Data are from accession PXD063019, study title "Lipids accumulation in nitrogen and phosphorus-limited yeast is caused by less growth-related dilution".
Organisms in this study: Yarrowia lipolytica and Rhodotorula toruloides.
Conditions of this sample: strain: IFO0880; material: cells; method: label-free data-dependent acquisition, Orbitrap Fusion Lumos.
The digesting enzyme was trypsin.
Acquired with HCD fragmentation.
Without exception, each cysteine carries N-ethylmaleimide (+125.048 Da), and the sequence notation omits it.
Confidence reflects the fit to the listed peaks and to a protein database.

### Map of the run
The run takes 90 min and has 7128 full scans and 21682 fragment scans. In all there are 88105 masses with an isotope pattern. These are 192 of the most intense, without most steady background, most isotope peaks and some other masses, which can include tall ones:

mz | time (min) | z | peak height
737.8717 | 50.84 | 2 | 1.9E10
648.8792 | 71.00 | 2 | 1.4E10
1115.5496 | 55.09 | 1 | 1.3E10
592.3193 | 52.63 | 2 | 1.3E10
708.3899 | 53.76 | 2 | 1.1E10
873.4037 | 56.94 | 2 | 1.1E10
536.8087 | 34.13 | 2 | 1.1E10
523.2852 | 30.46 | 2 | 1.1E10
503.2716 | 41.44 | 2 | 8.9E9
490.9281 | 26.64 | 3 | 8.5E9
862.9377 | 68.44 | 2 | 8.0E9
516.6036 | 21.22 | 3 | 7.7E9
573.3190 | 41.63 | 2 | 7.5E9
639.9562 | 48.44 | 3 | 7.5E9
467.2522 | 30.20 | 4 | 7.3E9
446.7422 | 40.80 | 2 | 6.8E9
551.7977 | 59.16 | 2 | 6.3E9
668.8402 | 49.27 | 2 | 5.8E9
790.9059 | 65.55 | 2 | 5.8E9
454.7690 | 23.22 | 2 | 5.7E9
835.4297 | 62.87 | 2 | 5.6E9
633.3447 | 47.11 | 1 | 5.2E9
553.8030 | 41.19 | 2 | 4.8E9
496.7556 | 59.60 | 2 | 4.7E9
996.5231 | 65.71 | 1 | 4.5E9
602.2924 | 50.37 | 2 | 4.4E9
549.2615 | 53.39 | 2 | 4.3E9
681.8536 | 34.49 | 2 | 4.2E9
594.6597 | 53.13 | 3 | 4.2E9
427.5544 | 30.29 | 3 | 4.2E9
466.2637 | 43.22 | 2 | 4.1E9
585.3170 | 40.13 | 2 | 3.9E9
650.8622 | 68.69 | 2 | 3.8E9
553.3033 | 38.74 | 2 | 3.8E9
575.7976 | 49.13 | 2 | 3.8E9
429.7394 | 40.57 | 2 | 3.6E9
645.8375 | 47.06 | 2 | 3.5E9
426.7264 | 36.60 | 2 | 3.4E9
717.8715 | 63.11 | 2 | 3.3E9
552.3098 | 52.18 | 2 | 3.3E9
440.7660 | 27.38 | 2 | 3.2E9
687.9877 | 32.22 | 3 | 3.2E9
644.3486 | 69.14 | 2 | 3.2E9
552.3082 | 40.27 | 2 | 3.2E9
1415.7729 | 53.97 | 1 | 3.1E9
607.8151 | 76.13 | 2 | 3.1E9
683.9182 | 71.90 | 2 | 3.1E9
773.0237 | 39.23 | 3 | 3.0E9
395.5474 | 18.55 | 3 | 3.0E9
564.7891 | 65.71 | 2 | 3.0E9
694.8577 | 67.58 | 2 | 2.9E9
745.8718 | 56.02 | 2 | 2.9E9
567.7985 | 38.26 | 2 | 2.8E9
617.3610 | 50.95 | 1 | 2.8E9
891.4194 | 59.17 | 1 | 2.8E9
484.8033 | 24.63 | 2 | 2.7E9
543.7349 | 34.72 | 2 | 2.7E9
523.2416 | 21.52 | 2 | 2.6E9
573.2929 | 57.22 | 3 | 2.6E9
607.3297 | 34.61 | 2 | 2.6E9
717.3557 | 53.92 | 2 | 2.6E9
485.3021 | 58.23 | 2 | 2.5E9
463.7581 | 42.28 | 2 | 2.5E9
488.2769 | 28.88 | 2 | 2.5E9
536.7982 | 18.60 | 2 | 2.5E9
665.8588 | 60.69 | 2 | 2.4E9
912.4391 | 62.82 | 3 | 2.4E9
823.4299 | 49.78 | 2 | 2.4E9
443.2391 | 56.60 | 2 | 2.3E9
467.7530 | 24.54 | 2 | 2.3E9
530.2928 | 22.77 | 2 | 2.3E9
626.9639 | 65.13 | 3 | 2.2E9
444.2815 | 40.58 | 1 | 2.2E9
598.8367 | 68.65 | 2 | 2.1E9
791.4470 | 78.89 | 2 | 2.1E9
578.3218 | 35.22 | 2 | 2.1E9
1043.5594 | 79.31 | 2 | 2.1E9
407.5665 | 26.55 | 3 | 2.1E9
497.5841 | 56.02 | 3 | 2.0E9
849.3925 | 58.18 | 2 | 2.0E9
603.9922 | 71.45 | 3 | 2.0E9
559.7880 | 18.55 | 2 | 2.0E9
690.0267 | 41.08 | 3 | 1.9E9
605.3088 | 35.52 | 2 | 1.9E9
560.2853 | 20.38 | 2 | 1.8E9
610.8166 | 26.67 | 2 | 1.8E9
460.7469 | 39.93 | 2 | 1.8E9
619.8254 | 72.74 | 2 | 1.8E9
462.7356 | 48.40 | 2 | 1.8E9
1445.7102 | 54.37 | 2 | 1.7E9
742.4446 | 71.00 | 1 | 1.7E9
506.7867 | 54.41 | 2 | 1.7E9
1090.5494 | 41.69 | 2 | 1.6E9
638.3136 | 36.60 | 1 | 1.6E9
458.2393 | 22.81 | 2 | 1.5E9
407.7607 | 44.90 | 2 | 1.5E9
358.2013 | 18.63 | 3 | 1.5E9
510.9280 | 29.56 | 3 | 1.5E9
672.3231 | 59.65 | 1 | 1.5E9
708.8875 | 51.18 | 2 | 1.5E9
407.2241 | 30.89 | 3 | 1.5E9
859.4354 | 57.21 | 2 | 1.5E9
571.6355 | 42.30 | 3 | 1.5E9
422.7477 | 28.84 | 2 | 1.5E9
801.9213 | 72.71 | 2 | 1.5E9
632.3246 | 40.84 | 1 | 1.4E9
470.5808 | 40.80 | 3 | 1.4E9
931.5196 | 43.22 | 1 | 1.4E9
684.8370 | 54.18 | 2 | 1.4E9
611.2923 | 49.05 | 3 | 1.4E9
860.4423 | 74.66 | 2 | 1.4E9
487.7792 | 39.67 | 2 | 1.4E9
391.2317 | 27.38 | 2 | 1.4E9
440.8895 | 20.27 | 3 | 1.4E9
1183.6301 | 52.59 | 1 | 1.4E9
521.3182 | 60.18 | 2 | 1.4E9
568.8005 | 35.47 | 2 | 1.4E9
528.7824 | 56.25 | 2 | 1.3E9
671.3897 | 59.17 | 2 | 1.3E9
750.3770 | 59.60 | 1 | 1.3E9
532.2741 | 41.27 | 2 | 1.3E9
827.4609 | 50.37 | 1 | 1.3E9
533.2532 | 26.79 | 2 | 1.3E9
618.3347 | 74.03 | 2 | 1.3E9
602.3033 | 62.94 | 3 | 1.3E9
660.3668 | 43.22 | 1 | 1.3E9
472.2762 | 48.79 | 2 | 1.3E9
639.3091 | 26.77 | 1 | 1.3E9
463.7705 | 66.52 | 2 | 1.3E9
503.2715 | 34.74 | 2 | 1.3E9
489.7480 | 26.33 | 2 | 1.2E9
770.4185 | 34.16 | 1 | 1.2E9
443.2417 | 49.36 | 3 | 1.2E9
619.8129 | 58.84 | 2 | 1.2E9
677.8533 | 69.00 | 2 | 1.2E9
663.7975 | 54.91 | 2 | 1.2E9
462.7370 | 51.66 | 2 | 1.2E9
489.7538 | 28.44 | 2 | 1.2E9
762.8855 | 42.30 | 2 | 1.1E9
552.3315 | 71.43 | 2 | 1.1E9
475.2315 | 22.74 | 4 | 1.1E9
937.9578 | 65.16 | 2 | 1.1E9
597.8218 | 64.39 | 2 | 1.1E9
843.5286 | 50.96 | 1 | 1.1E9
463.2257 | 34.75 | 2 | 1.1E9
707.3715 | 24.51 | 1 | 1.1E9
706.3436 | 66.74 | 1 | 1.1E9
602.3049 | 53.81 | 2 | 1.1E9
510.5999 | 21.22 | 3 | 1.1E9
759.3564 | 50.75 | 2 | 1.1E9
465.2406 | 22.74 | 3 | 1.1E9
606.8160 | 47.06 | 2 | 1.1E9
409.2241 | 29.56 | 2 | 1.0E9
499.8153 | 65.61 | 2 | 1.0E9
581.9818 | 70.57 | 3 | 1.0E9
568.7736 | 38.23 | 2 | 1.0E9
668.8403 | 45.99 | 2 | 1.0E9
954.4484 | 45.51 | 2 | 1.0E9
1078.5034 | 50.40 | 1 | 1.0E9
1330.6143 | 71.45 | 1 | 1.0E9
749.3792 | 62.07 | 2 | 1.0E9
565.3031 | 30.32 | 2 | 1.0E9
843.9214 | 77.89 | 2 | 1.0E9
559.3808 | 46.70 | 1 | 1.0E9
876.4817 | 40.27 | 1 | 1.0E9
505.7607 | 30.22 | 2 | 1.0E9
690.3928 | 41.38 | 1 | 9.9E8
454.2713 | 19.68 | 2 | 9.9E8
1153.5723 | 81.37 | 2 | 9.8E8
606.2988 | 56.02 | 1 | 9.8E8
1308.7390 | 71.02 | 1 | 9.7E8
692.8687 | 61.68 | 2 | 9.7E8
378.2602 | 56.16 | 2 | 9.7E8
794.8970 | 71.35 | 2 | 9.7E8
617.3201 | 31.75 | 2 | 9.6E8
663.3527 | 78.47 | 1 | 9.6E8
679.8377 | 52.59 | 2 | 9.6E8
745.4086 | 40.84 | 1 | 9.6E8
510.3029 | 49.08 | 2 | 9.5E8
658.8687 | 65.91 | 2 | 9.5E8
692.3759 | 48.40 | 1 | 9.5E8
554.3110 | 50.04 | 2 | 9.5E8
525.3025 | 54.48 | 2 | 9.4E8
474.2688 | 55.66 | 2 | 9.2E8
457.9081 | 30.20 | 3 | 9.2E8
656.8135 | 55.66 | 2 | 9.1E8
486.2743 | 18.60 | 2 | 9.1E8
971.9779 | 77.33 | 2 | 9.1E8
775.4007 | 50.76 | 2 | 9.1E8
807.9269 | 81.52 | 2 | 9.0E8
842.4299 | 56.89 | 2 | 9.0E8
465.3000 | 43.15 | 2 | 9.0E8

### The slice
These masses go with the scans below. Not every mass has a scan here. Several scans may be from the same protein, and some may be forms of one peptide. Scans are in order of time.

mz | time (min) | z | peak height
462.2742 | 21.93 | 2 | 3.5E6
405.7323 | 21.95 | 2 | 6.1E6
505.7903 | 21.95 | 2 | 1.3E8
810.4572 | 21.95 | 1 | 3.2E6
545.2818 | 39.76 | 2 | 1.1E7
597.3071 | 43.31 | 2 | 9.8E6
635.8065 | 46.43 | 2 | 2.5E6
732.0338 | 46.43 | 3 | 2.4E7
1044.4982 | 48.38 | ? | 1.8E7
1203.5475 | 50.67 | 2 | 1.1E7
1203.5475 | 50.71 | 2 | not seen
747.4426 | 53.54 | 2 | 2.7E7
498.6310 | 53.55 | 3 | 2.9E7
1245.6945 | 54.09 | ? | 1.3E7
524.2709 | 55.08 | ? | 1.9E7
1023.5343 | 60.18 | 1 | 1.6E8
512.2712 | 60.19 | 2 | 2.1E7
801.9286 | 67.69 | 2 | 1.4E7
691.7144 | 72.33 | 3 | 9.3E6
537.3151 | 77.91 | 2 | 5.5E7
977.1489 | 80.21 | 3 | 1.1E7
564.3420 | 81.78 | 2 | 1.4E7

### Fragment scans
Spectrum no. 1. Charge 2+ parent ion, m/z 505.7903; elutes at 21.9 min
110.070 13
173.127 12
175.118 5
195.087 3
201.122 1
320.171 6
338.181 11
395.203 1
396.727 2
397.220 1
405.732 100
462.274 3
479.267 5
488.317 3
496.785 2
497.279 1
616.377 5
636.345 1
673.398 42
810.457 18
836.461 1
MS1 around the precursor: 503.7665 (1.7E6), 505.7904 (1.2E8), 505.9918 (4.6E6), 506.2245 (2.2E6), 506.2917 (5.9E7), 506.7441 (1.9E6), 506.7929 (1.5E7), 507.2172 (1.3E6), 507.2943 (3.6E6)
Ions assigned:
| m/z | ion |
|---|---|
| 405.732 | y7²⁺ |
| 673.398 | y6 |
| 810.457 | y7 |
| 110.070 | imm. H |
| 173.127 | a2 |
| 338.181 | b3 |
| 320.171 | b3-H2O |
| 616.377 | y5 |
| 175.118 | y1 |
| 195.087 | int(HG) |
| 462.274 | y8²⁺ |
| 488.317 | y4 |
| 496.785 | prec-H2O²⁺ |
| 396.727 | y7-H2O²⁺ |
| 497.279 | prec-NH3²⁺ |
| 836.461 | b8 |
| 397.220 | y7-NH3²⁺ |
| 201.122 | b2 |
| 395.203 | b4 |
Suggested sequence: SIHGQTLVR (99%)
Protein: BY PROTMAP: gi|647397136|emb|CDR39931.1| RHTO0S04e12200g1_1 [Rhodosporidium toruloides] (FGENESH: predicted gene_8.481, A0A0K3CJT5)

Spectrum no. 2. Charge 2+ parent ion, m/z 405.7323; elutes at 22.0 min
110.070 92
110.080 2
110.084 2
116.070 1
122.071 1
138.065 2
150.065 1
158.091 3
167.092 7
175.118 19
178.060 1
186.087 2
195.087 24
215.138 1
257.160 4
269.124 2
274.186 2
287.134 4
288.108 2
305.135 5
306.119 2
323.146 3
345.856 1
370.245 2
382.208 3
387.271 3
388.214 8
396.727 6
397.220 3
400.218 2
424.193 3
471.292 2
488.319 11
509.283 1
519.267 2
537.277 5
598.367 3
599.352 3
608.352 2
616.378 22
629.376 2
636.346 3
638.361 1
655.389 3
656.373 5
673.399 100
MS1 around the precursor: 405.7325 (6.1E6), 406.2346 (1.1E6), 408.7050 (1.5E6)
Relative to scan 1, this peptide measures about 200.12 Da lighter. The two peak together, so the shorter may have broken off the longer in the ion source. The peaks in common include scan 1's y1, y4, y5 and y6. Shifted by that mass: that scan's b4 to 195.087 (b2 here), b8 to 636.346 (b6 here).
Ions assigned:
| m/z | ion |
|---|---|
| 673.399 | y6 |
| 110.070 | imm. H |
| 195.087 | b2 |
| 616.378 | y5 |
| 175.118 | y1 |
| 488.319 | y4 |
| 167.092 | a2 |
| 396.727 | prec-H2O²⁺ |
| 305.135 | b3-H2O |
| 537.277 | b5 |
| 656.373 | y6-NH3 |
| 257.160 | y2-NH3 |
| 287.134 | int(GQT) |
| 158.091 | y1-NH3 |
| 599.352 | y5-NH3 |
| 598.367 | y5-H2O |
| 323.146 | b3 |
| 636.346 | b6 |
| 397.220 | prec-NH3²⁺ |
| 387.271 | y3 |
| 424.193 | b4 |
| 655.389 | y6-H2O |
| 519.267 | b5-H2O |
| 269.124 | int(GQT-H2O) |
| 306.119 | b3-NH3 |
| 400.218 | int(GQTL) |
| 274.186 | y2 |
| 471.292 | y4-NH3 |
| 370.245 | y3-NH3 |
| 608.352 | a6 |
| 186.087 | int(GQ) |
| 215.138 | int(TL) |
| 509.283 | a5 |
Suggested sequence: HGQTLVR (99%)
Protein: BY PROTMAP: gi|647397136|emb|CDR39931.1| RHTO0S04e12200g1_1 [Rhodosporidium toruloides] (FGENESH: predicted gene_8.481, A0A0K3CJT5)

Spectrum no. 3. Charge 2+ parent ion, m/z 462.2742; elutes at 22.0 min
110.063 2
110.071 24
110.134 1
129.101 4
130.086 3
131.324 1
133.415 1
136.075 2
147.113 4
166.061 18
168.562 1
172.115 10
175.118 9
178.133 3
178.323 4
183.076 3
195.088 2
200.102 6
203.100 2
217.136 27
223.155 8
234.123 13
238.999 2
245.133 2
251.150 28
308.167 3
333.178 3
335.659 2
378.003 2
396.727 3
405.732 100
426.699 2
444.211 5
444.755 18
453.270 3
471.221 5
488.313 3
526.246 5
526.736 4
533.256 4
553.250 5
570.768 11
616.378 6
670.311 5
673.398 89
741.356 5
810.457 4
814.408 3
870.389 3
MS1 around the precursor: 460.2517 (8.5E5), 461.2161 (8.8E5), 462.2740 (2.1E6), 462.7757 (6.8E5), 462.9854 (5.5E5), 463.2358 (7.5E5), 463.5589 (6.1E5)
Against scan 1, the neutral mass is about 87.03 Da lighter. The two peak together, so the shorter may have broken off the longer in the ion source. Recurring here: scan 1's y1, y5, y6, y7 and y7²⁺. Shifted by that mass: that scan's b3 to 251.150 (b2 here), b4 to 308.167 (b3 here).
Ions assigned:
| m/z | ion |
|---|---|
| 405.732 | y7²⁺ |
| 673.398 | y6 |
| 251.150 | b2 |
| 110.071 | imm. H |
| 175.118 | y1 |
| 223.155 | a2 |
| 616.378 | y5 |
| 810.457 | y7 |
| 453.270 | prec-H2O²⁺ |
| 308.167 | b3 |
| 396.727 | y7-H2O²⁺ |
| 195.088 | int(HG) |
Suggested sequence: IHGQTLVR (98%)
Protein: BY PROTMAP: gi|647397136|emb|CDR39931.1| RHTO0S04e12200g1_1 [Rhodosporidium toruloides] (FGENESH: predicted gene_8.481, A0A0K3CJT5)

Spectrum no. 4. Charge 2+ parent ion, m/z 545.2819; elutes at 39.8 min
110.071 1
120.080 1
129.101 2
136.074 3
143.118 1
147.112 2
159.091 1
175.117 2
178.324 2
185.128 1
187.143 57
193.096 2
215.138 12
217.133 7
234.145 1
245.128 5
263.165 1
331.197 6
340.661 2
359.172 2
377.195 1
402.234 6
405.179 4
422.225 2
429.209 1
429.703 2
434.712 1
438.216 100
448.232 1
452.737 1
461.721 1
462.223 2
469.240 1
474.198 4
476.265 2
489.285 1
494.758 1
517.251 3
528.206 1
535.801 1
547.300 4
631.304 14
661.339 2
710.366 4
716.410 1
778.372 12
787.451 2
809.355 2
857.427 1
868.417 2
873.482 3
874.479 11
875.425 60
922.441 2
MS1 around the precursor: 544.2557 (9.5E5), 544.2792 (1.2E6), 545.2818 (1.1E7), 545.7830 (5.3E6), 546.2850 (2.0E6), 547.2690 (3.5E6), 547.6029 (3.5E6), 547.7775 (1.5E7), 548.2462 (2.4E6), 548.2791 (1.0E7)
Ions assigned:
| m/z | ion |
|---|---|
| 438.216 | y8²⁺ |
| 875.425 | y8 |
| 187.143 | a2 |
| 631.304 | y6 |
| 778.372 | y7 |
| 215.138 | b2 |
| 217.133 | int(PF-CO) |
| 331.197 | y3 |
| 402.234 | y4 |
| 245.128 | int(PF) |
| 474.198 | int(PFND) |
| 147.112 | y1 |
| 129.101 | y1-H2O |
| 359.172 | int(PFN) |
| 429.703 | y8-NH3²⁺ |
| 120.080 | imm. F |
| 429.209 | y8-H2O²⁺ |
| 494.758 | y9²⁺ |
| 234.145 | y2 |
Suggested sequence: TIPFNDAPSK (99%)
Protein: Phospholipid-transporting ATPase (AAT19DRAFT_10754, A0A2S9ZZP1)

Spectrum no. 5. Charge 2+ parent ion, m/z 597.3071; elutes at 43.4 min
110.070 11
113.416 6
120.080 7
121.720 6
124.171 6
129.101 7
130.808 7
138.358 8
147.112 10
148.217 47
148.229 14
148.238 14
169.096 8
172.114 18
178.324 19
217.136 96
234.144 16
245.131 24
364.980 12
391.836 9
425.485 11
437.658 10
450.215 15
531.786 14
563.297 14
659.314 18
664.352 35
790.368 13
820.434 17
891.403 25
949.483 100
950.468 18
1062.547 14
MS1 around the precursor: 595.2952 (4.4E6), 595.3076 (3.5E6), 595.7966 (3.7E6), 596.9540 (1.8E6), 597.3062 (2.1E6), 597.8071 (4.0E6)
Ions assigned:
| m/z | ion |
|---|---|
| 949.483 | y9 |
| 217.136 | a2 |
| 664.352 | y6 |
| 245.131 | b2 |
| 820.434 | y8 |
| 234.144 | y2 |
| 450.215 | y4 |
| 1062.547 | y10 |
| 531.786 | y10²⁺ |
| 563.297 | y5 |
| 147.112 | y1 |
| 129.101 | y1-H2O |
Suggested sequence: MLEGVTISESK (99%)
Protein: BY PROTMAP: gi|647397136|emb|CDR39931.1| RHTO0S04e12200g1_1 [Rhodosporidium toruloides] (FGENESH: predicted gene_8.481, A0A0K3CJT5)

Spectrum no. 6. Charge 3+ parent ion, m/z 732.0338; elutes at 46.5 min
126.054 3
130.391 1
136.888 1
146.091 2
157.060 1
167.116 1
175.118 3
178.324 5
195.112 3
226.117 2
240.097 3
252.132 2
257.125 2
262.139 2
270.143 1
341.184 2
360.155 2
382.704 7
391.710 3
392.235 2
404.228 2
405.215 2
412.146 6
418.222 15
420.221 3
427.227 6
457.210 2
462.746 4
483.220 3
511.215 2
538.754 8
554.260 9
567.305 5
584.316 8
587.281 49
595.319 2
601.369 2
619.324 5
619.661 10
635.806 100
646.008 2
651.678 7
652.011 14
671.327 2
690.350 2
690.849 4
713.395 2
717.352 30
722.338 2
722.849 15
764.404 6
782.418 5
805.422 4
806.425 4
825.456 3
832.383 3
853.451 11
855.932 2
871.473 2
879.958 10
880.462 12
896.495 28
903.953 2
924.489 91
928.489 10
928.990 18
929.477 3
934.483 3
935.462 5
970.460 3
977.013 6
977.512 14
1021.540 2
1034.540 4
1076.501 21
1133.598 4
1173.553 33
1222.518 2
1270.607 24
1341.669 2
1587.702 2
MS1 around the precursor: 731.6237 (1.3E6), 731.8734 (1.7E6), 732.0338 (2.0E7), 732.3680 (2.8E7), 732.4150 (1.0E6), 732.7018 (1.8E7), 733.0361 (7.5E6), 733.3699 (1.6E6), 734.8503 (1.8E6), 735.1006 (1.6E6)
Ions assigned:
| m/z | ion |
|---|---|
| 635.806 | y12²⁺ |
| 924.489 | b10 |
| 587.281 | y11²⁺ |
| 1173.553 | y11 |
| 717.352 | y7 |
| 896.495 | a10 |
| 1270.607 | y12 |
| 1076.501 | y10 |
| 418.222 | b9-H2O²⁺ |
| 853.451 | b9 |
| 554.260 | int(PPPFD) |
| 538.754 | y10²⁺ |
| 584.316 | b6 |
| 382.704 | b8-H2O²⁺ |
| 427.227 | b9²⁺ |
| 764.404 | b8-H2O |
| 782.418 | b8 |
| 462.746 | b10²⁺ |
| 832.383 | y8 |
| 825.456 | a9 |
| 420.221 | y4 |
| 175.118 | y1 |
| 195.112 | int(PP) |
| 391.710 | b8²⁺ |
| 457.210 | int(PPFD) |
| 671.327 | y13²⁺ |
| 1021.540 | b11 |
| 360.155 | int(PFD) |
| 341.184 | b7²⁺ |
| 252.132 | int(APT-H2O) |
| 167.116 | int(PP-CO) |
| 270.143 | int(APT) |
Suggested sequence: RPSTAAPTAAPPPFDPAETGSR (99%)
Protein: Vacuolar protein-sorting-associated protein 36 (AAT19DRAFT_10649, A0A2S9ZZC6)

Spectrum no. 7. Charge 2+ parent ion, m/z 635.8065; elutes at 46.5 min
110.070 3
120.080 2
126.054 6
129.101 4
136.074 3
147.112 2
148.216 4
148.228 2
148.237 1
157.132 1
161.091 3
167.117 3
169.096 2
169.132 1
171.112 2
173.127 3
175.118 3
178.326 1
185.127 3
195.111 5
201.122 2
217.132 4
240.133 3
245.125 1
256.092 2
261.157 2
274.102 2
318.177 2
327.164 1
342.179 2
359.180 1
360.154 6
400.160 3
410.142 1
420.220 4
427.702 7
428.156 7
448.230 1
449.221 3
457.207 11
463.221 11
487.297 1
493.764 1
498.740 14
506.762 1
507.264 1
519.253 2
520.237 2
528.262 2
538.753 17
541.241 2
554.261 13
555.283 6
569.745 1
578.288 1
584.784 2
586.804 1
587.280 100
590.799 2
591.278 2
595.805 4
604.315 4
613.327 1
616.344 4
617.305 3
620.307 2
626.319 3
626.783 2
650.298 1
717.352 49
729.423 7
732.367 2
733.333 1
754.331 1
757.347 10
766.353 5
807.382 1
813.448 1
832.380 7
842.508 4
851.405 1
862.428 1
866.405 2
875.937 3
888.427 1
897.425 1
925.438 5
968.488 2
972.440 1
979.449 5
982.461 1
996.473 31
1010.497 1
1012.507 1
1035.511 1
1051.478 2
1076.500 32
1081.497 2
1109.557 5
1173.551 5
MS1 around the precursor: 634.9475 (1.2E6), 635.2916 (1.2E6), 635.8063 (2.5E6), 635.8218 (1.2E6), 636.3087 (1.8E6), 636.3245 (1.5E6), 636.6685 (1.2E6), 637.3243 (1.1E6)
Against scan 6, this peptide measures about 923.48 Da lighter. The two peak together, so the shorter may have broken off the longer in the ion source. Recurring here: scan 6's y1, y4, y7, y8, y10, y10²⁺, y11 and y11²⁺.
Ions assigned:
| m/z | ion |
|---|---|
| 587.280 | y11²⁺ |
| 717.352 | y7 |
| 1076.500 | y10 |
| 538.753 | y10²⁺ |
| 554.261 | b5 |
| 457.207 | int(PPFD) |
| 832.380 | y8 |
| 360.154 | int(PFD) |
| 979.449 | y9 |
| 195.111 | b2 |
| 1173.551 | y11 |
| 420.220 | y4 |
| 175.118 | y1 |
| 167.117 | a2 |
| 342.179 | int(PPF) |
| 169.096 | int(PA) |
| 120.080 | imm. F |
| 245.125 | y2-NH3 |
| 359.180 | y7²⁺ |
Suggested sequence: PPPFDPAETGSR (99%)
Protein: Vacuolar protein-sorting-associated protein 36 (AAT19DRAFT_10649, A0A2S9ZZC6)

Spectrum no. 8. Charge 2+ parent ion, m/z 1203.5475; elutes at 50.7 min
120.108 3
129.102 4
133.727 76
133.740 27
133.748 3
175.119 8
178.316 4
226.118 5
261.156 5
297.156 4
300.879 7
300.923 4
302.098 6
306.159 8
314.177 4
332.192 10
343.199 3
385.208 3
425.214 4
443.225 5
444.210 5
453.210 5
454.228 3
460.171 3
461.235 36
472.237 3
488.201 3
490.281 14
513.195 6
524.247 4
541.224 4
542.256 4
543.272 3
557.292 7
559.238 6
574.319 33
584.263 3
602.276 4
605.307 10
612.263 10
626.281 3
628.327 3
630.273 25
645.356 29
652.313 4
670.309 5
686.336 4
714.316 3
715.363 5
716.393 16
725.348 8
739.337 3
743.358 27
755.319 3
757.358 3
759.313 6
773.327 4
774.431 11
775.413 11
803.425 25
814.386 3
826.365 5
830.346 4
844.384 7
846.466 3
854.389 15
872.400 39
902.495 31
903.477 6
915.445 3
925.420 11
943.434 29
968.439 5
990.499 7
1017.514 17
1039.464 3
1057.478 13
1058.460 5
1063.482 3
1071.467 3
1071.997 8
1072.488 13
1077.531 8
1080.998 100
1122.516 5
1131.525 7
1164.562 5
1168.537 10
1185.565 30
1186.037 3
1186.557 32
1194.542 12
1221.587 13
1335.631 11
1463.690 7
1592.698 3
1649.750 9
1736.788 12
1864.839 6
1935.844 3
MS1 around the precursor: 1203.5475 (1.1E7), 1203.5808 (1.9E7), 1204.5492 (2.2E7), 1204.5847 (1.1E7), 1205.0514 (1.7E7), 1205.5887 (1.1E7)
Ions assigned:
| m/z | ion |
|---|---|
| 1080.998 | y23²⁺ |
| 490.281 | y4 |
| 1072.488 | y23-NH3²⁺ |
| 1221.587 | y13 |
| 1194.542 | prec-H2O²⁺ |
| 1736.788 | y18 |
| 775.413 | y7 |
| 1335.631 | y14 |
| 605.307 | y5 |
| 1649.750 | y17 |
| 1077.531 | y11 |
| 175.119 | y1 |
| 1071.997 | y23-H2O²⁺ |
| 306.159 | y2 |
| 1463.690 | y15 |
| 990.499 | y10 |
| 1131.525 | y24²⁺ |
| 1864.839 | y19 |
| 903.477 | y9 |
| 1164.562 | y12 |
| 670.309 | b8 |
| 226.118 | int(PGA) |
| 968.439 | y20²⁺ |
| 1122.516 | y24-H2O²⁺ |
| 453.210 | b6-H2O |
| 542.256 | b7 |
| 425.214 | int(PGAAQ) |
| 297.156 | int(PGAA) |
| 652.313 | b8-H2O |
| 524.247 | b7-H2O |
| 1071.467 | b12 |
| 739.337 | b9-H2O |
Suggested sequence: SGTPGAAQSGEQNGSSSGAGIDAIMR (99%)
Protein: Vacuolar protein-sorting-associated protein 36 (AAT19DRAFT_10649, A0A2S9ZZC6)

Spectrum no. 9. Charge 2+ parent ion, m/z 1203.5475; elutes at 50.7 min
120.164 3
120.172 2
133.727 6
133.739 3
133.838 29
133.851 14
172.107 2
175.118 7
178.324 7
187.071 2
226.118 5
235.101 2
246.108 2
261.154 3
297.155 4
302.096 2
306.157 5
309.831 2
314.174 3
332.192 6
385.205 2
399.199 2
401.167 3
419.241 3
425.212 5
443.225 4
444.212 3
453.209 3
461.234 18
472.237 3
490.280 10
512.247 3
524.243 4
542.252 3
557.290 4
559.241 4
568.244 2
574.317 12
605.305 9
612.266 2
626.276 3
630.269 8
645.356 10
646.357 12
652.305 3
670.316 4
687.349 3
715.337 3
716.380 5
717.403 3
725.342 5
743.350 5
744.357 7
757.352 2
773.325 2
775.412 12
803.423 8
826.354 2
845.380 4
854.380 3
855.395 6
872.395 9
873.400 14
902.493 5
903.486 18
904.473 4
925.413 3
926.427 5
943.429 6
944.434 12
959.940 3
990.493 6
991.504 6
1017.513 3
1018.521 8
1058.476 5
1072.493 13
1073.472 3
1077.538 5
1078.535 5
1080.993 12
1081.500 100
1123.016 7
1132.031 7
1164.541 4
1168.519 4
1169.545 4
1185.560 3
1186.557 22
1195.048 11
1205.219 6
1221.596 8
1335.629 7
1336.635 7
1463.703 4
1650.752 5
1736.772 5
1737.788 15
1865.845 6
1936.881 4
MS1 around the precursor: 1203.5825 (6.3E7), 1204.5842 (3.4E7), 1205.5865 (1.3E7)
Same precursor as scan 8 and at about the same time. The peaks in common include scan 8's y9, y10, y11, y13, y14, y15, y18 and y23²⁺.
Ions assigned:
| m/z | ion |
|---|---|
| 903.486 | y9 |
| 1072.493 | y23-NH3²⁺ |
| 1080.993 | y23²⁺ |
| 775.412 | y7 |
| 1195.048 | prec-NH3²⁺ |
| 490.280 | y4 |
| 605.305 | y5 |
| 1221.596 | y13 |
| 175.118 | y1 |
| 1336.635 | y14 isotope |
| 1335.629 | y14 |
| 1123.016 | y24-NH3²⁺ |
| 943.429 | b11 |
| 991.504 | y10 isotope |
| 990.493 | y10 |
| 425.212 | int(PGAAQ) |
| 1078.535 | y11 isotope |
| 1077.538 | y11 |
| 1736.772 | y18 |
| 306.157 | y2 |
| 226.118 | int(PGA) |
| 670.316 | b8 |
| 524.243 | b7-H2O |
| 297.155 | int(PGAA) |
| 1463.703 | y15 |
| 419.241 | y3 |
| 453.209 | b6-H2O |
| 652.305 | b8-H2O |
| 925.413 | b11-H2O |
| 959.940 | y20-NH3²⁺ |
| 512.247 | int(PGAAQS) |
| 542.252 | b7 |
| 757.352 | b9 |
| 246.108 | b3 |
Suggested sequence: SGTPGAAQSGEQNGSSSGAGIDAIMR (99%)
Protein: Vacuolar protein-sorting-associated protein 36 (AAT19DRAFT_10649, A0A2S9ZZC6)

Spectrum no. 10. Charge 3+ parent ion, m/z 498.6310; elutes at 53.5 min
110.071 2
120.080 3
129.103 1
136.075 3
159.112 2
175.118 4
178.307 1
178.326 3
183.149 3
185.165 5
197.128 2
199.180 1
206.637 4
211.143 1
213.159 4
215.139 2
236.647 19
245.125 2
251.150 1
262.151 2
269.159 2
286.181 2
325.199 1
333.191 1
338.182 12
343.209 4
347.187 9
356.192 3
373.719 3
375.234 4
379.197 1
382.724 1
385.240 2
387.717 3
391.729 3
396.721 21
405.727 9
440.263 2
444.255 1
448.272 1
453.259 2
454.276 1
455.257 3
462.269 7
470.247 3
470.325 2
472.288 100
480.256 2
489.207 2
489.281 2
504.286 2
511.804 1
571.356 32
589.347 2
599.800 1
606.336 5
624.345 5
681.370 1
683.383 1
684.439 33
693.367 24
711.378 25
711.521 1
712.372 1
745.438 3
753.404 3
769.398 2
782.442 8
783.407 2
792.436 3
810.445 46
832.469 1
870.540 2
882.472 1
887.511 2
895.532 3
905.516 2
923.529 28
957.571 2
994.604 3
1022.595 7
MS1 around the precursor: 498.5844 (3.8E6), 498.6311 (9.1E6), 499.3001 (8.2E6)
Ions assigned:
| m/z | ion |
|---|---|
| 472.288 | y4 |
| 810.445 | b8 |
| 684.439 | y6 |
| 571.356 | y5 |
| 923.529 | b9 |
| 711.378 | b7 |
| 693.367 | b7-H2O |
| 396.721 | b8-H2O²⁺ |
| 236.647 | y4²⁺ |
| 405.727 | b8²⁺ |
| 347.187 | b7-H2O²⁺ |
| 462.269 | b9²⁺ |
| 1022.595 | b10 |
| 185.165 | int(VL-CO) |
| 606.336 | b6-H2O |
| 624.345 | b6 |
| 375.234 | y3 |
| 343.209 | b3 |
| 175.118 | y1 |
| 213.159 | int(VL) |
| 792.436 | b8-H2O |
| 120.080 | b2-NH3²⁺ |
| 895.532 | a9 |
| 455.257 | y4-NH3 |
| 356.192 | b7²⁺ |
| 994.604 | a10 |
| 183.149 | int(PI-CO) |
| 870.540 | y8 |
| 957.571 | y9 |
| 286.181 | y5²⁺ |
| 905.516 | b9-H2O |
| 262.151 | y2 |
| 245.125 | y2-NH3 |
| 453.259 | b9-H2O²⁺ |
| 269.159 | b5²⁺ |
| 197.128 | int(VP) |
| 440.263 | b4 |
| 511.804 | b10²⁺ |
| 683.383 | a7 |
| 211.143 | int(PI) |
| 454.276 | y4-H2O |
| 325.199 | b3-H2O |
Suggested sequence: RVSPPSSVLVPISR (99%)
Protein: mRNA cap guanine-N(7) methyltransferase (RHTO0S_07e02322g, A0A061AY99)

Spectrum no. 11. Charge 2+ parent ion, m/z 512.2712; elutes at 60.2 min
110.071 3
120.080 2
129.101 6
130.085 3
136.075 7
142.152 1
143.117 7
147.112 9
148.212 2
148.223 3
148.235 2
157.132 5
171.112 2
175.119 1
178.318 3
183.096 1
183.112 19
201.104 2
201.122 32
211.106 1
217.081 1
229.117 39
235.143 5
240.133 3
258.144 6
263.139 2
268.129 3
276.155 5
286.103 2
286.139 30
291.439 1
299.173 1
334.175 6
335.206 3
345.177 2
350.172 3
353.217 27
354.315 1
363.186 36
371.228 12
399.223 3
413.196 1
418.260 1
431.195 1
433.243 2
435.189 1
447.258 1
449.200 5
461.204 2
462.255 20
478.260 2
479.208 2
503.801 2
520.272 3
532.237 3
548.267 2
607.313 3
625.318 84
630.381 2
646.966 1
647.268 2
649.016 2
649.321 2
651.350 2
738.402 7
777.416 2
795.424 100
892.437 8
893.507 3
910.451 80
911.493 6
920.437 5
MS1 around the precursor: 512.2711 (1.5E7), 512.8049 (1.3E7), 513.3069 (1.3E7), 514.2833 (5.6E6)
Ions assigned:
| m/z | ion |
|---|---|
| 795.424 | y7 |
| 625.318 | y5 |
| 910.451 | y8 |
| 229.117 | b2 |
| 363.186 | y3 |
| 201.122 | a2 |
| 286.139 | b3 |
| 462.255 | y4 |
| 371.228 | a4 |
| 147.112 | y1 |
| 892.437 | y8-H2O |
| 738.402 | y6 |
| 136.075 | imm. Y |
| 143.117 | int(GI-CO) |
| 258.144 | a3 |
| 129.101 | y1-H2O |
| 334.175 | int(GIY) |
| 276.155 | y2 |
| 449.200 | int(DGIY) |
| 235.143 | int(YV-CO) |
| 399.223 | b4 |
| 350.172 | int(YVS) |
| 268.129 | b3-H2O |
| 130.085 | y1-NH3 |
| 607.313 | y5-H2O |
| 345.177 | y3-H2O |
| 263.139 | int(YV) |
| 433.243 | int(GIYV) |
| 777.416 | y7-H2O |
| 171.112 | int(GI) |
| 217.081 | int(SE) |
| 211.106 | b2-H2O |
Suggested sequence: LDGIYVSEK (99%)
Protein: BY PROTMAP: gi|647397136|emb|CDR39931.1| RHTO0S04e12200g1_1 [Rhodosporidium toruloides] (FGENESH: predicted gene_8.481, A0A0K3CJT5)

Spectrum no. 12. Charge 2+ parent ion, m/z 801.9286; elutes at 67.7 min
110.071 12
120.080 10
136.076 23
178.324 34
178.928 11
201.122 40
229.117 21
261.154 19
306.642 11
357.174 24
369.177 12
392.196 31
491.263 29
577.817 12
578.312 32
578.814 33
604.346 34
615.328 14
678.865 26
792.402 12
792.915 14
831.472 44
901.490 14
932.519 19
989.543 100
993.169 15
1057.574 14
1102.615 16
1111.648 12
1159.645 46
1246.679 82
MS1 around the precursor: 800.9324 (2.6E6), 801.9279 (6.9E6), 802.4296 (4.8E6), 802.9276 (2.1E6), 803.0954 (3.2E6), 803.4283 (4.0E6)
Ions assigned:
| m/z | ion |
|---|---|
| 989.543 | y10 |
| 1246.679 | y13 |
| 1159.645 | y12 |
| 831.472 | y8 |
| 201.122 | a2 |
| 604.346 | y5 |
| 392.196 | y3 |
| 491.263 | y4 |
| 678.865 | y14-H2O²⁺ |
| 357.174 | b3 |
| 229.117 | b2 |
| 261.154 | y2 |
| 932.519 | y9 |
| 1102.615 | y11 |
| 792.915 | prec-H2O²⁺ |
| 615.328 | y13-NH3²⁺ |
Suggested sequence: DLQSGLGTGAVIVMNK (99%)
Protein: NADH dehydrogenase [ubiquinone] flavoprotein 1, mitochondrial (Rt10032_c05g2190, A0A511KCS3)

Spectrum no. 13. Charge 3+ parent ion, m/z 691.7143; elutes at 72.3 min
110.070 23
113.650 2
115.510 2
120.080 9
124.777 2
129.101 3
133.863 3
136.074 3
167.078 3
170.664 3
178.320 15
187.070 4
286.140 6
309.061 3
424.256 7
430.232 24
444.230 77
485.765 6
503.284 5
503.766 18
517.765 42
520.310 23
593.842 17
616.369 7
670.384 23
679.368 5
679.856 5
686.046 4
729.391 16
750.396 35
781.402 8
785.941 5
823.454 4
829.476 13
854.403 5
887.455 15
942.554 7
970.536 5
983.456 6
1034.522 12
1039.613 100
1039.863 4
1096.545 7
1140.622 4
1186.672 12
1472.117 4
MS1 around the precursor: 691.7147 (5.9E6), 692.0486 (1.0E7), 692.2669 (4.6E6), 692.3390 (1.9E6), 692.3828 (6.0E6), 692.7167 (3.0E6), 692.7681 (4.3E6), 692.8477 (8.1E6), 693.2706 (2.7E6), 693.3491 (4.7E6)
Ions assigned:
| m/z | ion |
|---|---|
| 1039.613 | y10 |
| 444.230 | b7²⁺ |
| 517.765 | b8²⁺ |
| 750.396 | b6 |
| 520.310 | y10²⁺ |
| 670.384 | prec-CH4SO³⁺ |
| 110.070 | imm. H |
| 593.842 | y11²⁺ |
| 729.391 | b12²⁺ |
| 887.455 | b7 |
| 829.476 | y8 |
| 1034.522 | b8 |
| 1186.672 | y11 |
| 120.080 | imm. F |
| 424.256 | int(PINV) |
| 616.369 | y6 |
| 942.554 | y9 |
| 785.941 | b13²⁺ |
| 679.856 | b11²⁺ |
| 503.284 | y5 |
| 679.368 | b5 |
| 686.046 | prec-NH3³⁺ |
| 823.454 | b7-CH4SO |
| 136.074 | imm. Y |
| 129.101 | y1-H2O |
Suggested sequence: M(ox)RLVYAHFPINVIIAGDK (99%)
Protein: BY PROTMAP: gi|647397136|emb|CDR39931.1| RHTO0S04e12200g1_1 [Rhodosporidium toruloides] (FGENESH: predicted gene_8.481, A0A0K3CJT5)

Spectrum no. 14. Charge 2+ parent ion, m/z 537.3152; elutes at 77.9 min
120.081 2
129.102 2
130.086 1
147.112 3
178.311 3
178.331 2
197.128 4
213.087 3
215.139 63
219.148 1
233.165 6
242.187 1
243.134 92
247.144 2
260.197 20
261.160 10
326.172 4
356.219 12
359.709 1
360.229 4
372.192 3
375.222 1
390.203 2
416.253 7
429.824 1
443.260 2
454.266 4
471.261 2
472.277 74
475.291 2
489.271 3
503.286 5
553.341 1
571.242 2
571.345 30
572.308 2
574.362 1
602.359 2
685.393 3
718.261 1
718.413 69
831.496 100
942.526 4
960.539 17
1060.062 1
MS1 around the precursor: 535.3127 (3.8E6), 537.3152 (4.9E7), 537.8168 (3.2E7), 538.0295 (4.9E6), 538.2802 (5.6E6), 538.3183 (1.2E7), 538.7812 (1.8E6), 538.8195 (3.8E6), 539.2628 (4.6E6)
Ions assigned:
| m/z | ion |
|---|---|
| 831.496 | y7 |
| 243.134 | b2 |
| 472.277 | y4 |
| 718.413 | y6 |
| 215.139 | a2 |
| 571.345 | y5 |
| 260.197 | y2 |
| 960.539 | y8 |
| 356.219 | b3 |
| 261.160 | int(IF) |
| 416.253 | y7²⁺ |
| 233.165 | int(IF-CO) |
| 503.286 | b4 |
| 942.526 | y8-H2O |
| 326.172 | int(PDL) |
| 360.229 | int(IFV) |
| 197.128 | int(VP) |
| 454.266 | y4-H2O |
| 213.087 | int(PD) |
| 489.271 | int(EIFV) |
| 147.112 | y1 |
| 372.192 | int(EIF-H2O) |
| 475.291 | a4 |
| 390.203 | int(EIF) |
| 120.081 | imm. F |
| 602.359 | b5 |
| 129.102 | y1-H2O |
| 247.144 | int(FV) |
| 242.187 | y2-H2O |
| 375.222 | y3 |
| 219.148 | int(FV-CO) |
| 574.362 | a5 |
| 130.086 | y1-NH3 |
| 359.709 | y6²⁺ |
Suggested sequence: LEIFVPDLK (99%)
Protein: tRNA-splicing endonuclease subunit Sen34 (FGENESH: predicted gene_7.242, A0A0K3CLB9)

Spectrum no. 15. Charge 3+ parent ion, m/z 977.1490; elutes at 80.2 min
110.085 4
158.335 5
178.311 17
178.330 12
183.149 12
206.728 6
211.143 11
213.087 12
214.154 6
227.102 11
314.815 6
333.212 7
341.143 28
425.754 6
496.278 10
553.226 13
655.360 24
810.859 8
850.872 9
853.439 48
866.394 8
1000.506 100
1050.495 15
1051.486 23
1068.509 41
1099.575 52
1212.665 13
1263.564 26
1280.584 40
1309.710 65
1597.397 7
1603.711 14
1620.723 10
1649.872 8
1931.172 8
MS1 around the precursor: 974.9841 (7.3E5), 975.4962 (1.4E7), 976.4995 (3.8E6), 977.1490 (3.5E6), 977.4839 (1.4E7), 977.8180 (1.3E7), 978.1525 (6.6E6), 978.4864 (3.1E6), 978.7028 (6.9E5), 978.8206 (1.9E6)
Ions assigned:
| m/z | ion |
|---|---|
| 1000.506 | y9 |
| 1309.710 | y12 |
| 1099.575 | y10 |
| 853.439 | y8 |
| 1068.509 | b9 |
| 1280.584 | b11 |
| 341.143 | int(PEN) |
| 1263.564 | b11-NH3 |
| 655.360 | y12²⁺ |
| 1051.486 | b9-NH3 |
| 1050.495 | b9-H2O |
| 1603.711 | b14-NH3 |
| 553.226 | int(PDPEN) |
| 1212.665 | y11 |
| 213.087 | int(PD) |
| 183.149 | int(PL-CO) |
| 211.143 | int(PL) |
| 227.102 | int(PE) |
| 1620.723 | b14 |
| 496.278 | y4 |
| 850.872 | b15-NH3²⁺ |
| 866.394 | b7-NH3 |
| 810.859 | b14²⁺ |
| 333.212 | y3 |
| 214.154 | a2 |
Suggested sequence: QLFEHLDNAPDPENPLVFGNSVYSVK (90%)
Protein: mRNA cap guanine-N(7) methyltransferase (RHTO0S_07e02322g, A0A061AY99)

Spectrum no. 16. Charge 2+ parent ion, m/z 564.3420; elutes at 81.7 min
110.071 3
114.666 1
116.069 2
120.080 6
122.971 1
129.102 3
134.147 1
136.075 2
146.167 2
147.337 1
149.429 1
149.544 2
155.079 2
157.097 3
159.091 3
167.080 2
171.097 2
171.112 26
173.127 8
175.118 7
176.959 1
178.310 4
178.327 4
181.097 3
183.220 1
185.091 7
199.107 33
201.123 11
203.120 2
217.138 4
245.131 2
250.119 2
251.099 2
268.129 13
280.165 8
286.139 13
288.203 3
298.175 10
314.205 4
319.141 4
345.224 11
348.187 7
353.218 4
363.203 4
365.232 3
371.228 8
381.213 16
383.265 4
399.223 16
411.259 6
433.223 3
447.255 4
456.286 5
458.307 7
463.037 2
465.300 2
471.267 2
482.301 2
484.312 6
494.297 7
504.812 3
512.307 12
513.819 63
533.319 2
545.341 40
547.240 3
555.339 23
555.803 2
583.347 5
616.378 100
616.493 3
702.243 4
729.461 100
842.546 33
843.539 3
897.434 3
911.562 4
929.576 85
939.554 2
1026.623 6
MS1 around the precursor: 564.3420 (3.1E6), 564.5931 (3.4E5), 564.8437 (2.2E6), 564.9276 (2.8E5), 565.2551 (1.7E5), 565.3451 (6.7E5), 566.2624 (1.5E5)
Ions assigned:
| m/z | ion |
|---|---|
| 729.461 | y7 |
| 616.378 | y6 |
| 929.576 | y9 |
| 513.819 | y10²⁺ |
| 545.341 | y5 |
| 199.107 | b2 |
| 842.546 | y8 |
| 171.112 | a2 |
| 555.339 | prec-H2O²⁺ |
| 399.223 | b4 |
| 381.213 | b4-H2O |
| 286.139 | b3 |
| 268.129 | b3-H2O |
| 512.307 | b5 |
| 345.224 | y3 |
| 201.123 | int(SL) |
| 298.175 | int(PSL) |
| 173.127 | int(SL-CO) |
| 280.165 | int(PSL-H2O) |
| 371.228 | a4 |
| 175.118 | y1 |
| 494.297 | b5-H2O |
| 458.307 | y4 |
| 185.091 | int(PS) |
| 411.259 | int(PSLL) |
| 1026.623 | y10 |
| 484.312 | a5 |
| 456.286 | y9-H2O²⁺ |
| 583.347 | b6 |
| 911.562 | y9-H2O |
| 314.205 | int(SLL) |
| 157.097 | int(PS-CO) |
| 504.812 | y10-H2O²⁺ |
| 365.232 | y7²⁺ |
| 288.203 | y2 |
| 181.097 | b2-H2O |
| 482.301 | int(PSLLA) |
| 167.080 | int(PS-H2O) |
Suggested sequence: TPSLLASLGIR (99%)
Protein: FGENESH: predicted gene_9.296 protein (FGENESH: predicted gene_9.296, A0A0K3CH91)

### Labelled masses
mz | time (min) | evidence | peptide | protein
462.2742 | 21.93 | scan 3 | IHGQTLVR | BY PROTMAP: gi|647397136|emb|CDR39931.1| RHTO0S04e12200g1_1 [Rhodosporidium toruloides] (A0A0K3CJT5)
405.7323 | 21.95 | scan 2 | HGQTLVR | BY PROTMAP: gi|647397136|emb|CDR39931.1| RHTO0S04e12200g1_1 [Rhodosporidium toruloides] (A0A0K3CJT5)
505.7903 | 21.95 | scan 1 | SIHGQTLVR | BY PROTMAP: gi|647397136|emb|CDR39931.1| RHTO0S04e12200g1_1 [Rhodosporidium toruloides] (A0A0K3CJT5)
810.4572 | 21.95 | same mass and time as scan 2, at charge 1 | HGQTLVR | BY PROTMAP: gi|647397136|emb|CDR39931.1| RHTO0S04e12200g1_1 [Rhodosporidium toruloides] (A0A0K3CJT5)
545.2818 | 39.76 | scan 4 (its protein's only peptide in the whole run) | TIPFNDAPSK | Phospholipid-transporting ATPase (A0A2S9ZZP1) (rests on one peptide)
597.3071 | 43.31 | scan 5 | MLEGVTISESK | BY PROTMAP: gi|647397136|emb|CDR39931.1| RHTO0S04e12200g1_1 [Rhodosporidium toruloides] (A0A0K3CJT5)
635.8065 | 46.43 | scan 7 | PPPFDPAETGSR | Vacuolar protein-sorting-associated protein 36 (A0A2S9ZZC6)
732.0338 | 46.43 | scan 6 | RPSTAAPTAAPPPFDPAETGSR | Vacuolar protein-sorting-associated protein 36 (A0A2S9ZZC6)
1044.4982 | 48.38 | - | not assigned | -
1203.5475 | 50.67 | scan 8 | SGTPGAAQSGEQNGSSSGAGIDAIMR | Vacuolar protein-sorting-associated protein 36 (A0A2S9ZZC6)
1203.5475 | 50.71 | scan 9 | SGTPGAAQSGEQNGSSSGAGIDAIMR | Vacuolar protein-sorting-associated protein 36 (A0A2S9ZZC6)
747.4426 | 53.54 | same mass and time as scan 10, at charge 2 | RVSPPSSVLVPISR | mRNA cap guanine-N(7) methyltransferase (A0A061AY99)
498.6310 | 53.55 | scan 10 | RVSPPSSVLVPISR | mRNA cap guanine-N(7) methyltransferase (A0A061AY99)
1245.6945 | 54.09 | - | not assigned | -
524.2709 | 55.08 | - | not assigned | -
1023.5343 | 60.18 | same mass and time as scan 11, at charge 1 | LDGIYVSEK | BY PROTMAP: gi|647397136|emb|CDR39931.1| RHTO0S04e12200g1_1 [Rhodosporidium toruloides] (A0A0K3CJT5)
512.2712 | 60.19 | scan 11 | LDGIYVSEK | BY PROTMAP: gi|647397136|emb|CDR39931.1| RHTO0S04e12200g1_1 [Rhodosporidium toruloides] (A0A0K3CJT5)
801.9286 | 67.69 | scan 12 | DLQSGLGTGAVIVMNK | NADH dehydrogenase [ubiquinone] flavoprotein 1, mitochondrial (A0A511KCS3)
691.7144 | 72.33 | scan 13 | M(ox)RLVYAHFPINVIIAGDK | BY PROTMAP: gi|647397136|emb|CDR39931.1| RHTO0S04e12200g1_1 [Rhodosporidium toruloides] (A0A0K3CJT5)
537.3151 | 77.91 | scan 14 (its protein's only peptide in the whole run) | LEIFVPDLK | tRNA-splicing endonuclease subunit Sen34 (A0A0K3CLB9) (rests on one peptide)
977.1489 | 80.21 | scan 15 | QLFEHLDNAPDPENPLVFGNSVYSVK | mRNA cap guanine-N(7) methyltransferase (A0A061AY99)
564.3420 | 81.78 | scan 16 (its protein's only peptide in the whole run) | TPSLLASLGIR | FGENESH: predicted gene_9.296 protein (A0A0K3CH91) (rests on one peptide)

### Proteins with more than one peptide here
- Scans 1, 2, 3, 5, 11 and 13: 6 peptides of BY PROTMAP: gi|647397136|emb|CDR39931.1| RHTO0S04e12200g1_1 [Rhodosporidium toruloides] (FGENESH: predicted gene_8.481, A0A0K3CJT5). These scans cover residues 98-115, 134-144, 166-174 and 182-190 of its 200 residues.
- Scans 6, 7, 8 and 9: 3 peptides of Vacuolar protein-sorting-associated protein 36 (AAT19DRAFT_10649, A0A2S9ZZC6). These scans cover residues 197-218 and 320-345 of its 686 residues.
- Scans 10 and 15: 2 peptides of mRNA cap guanine-N(7) methyltransferase (RHTO0S_07e02322g, A0A061AY99). These scans cover residues 25-38 and 290-315 of its 418 residues.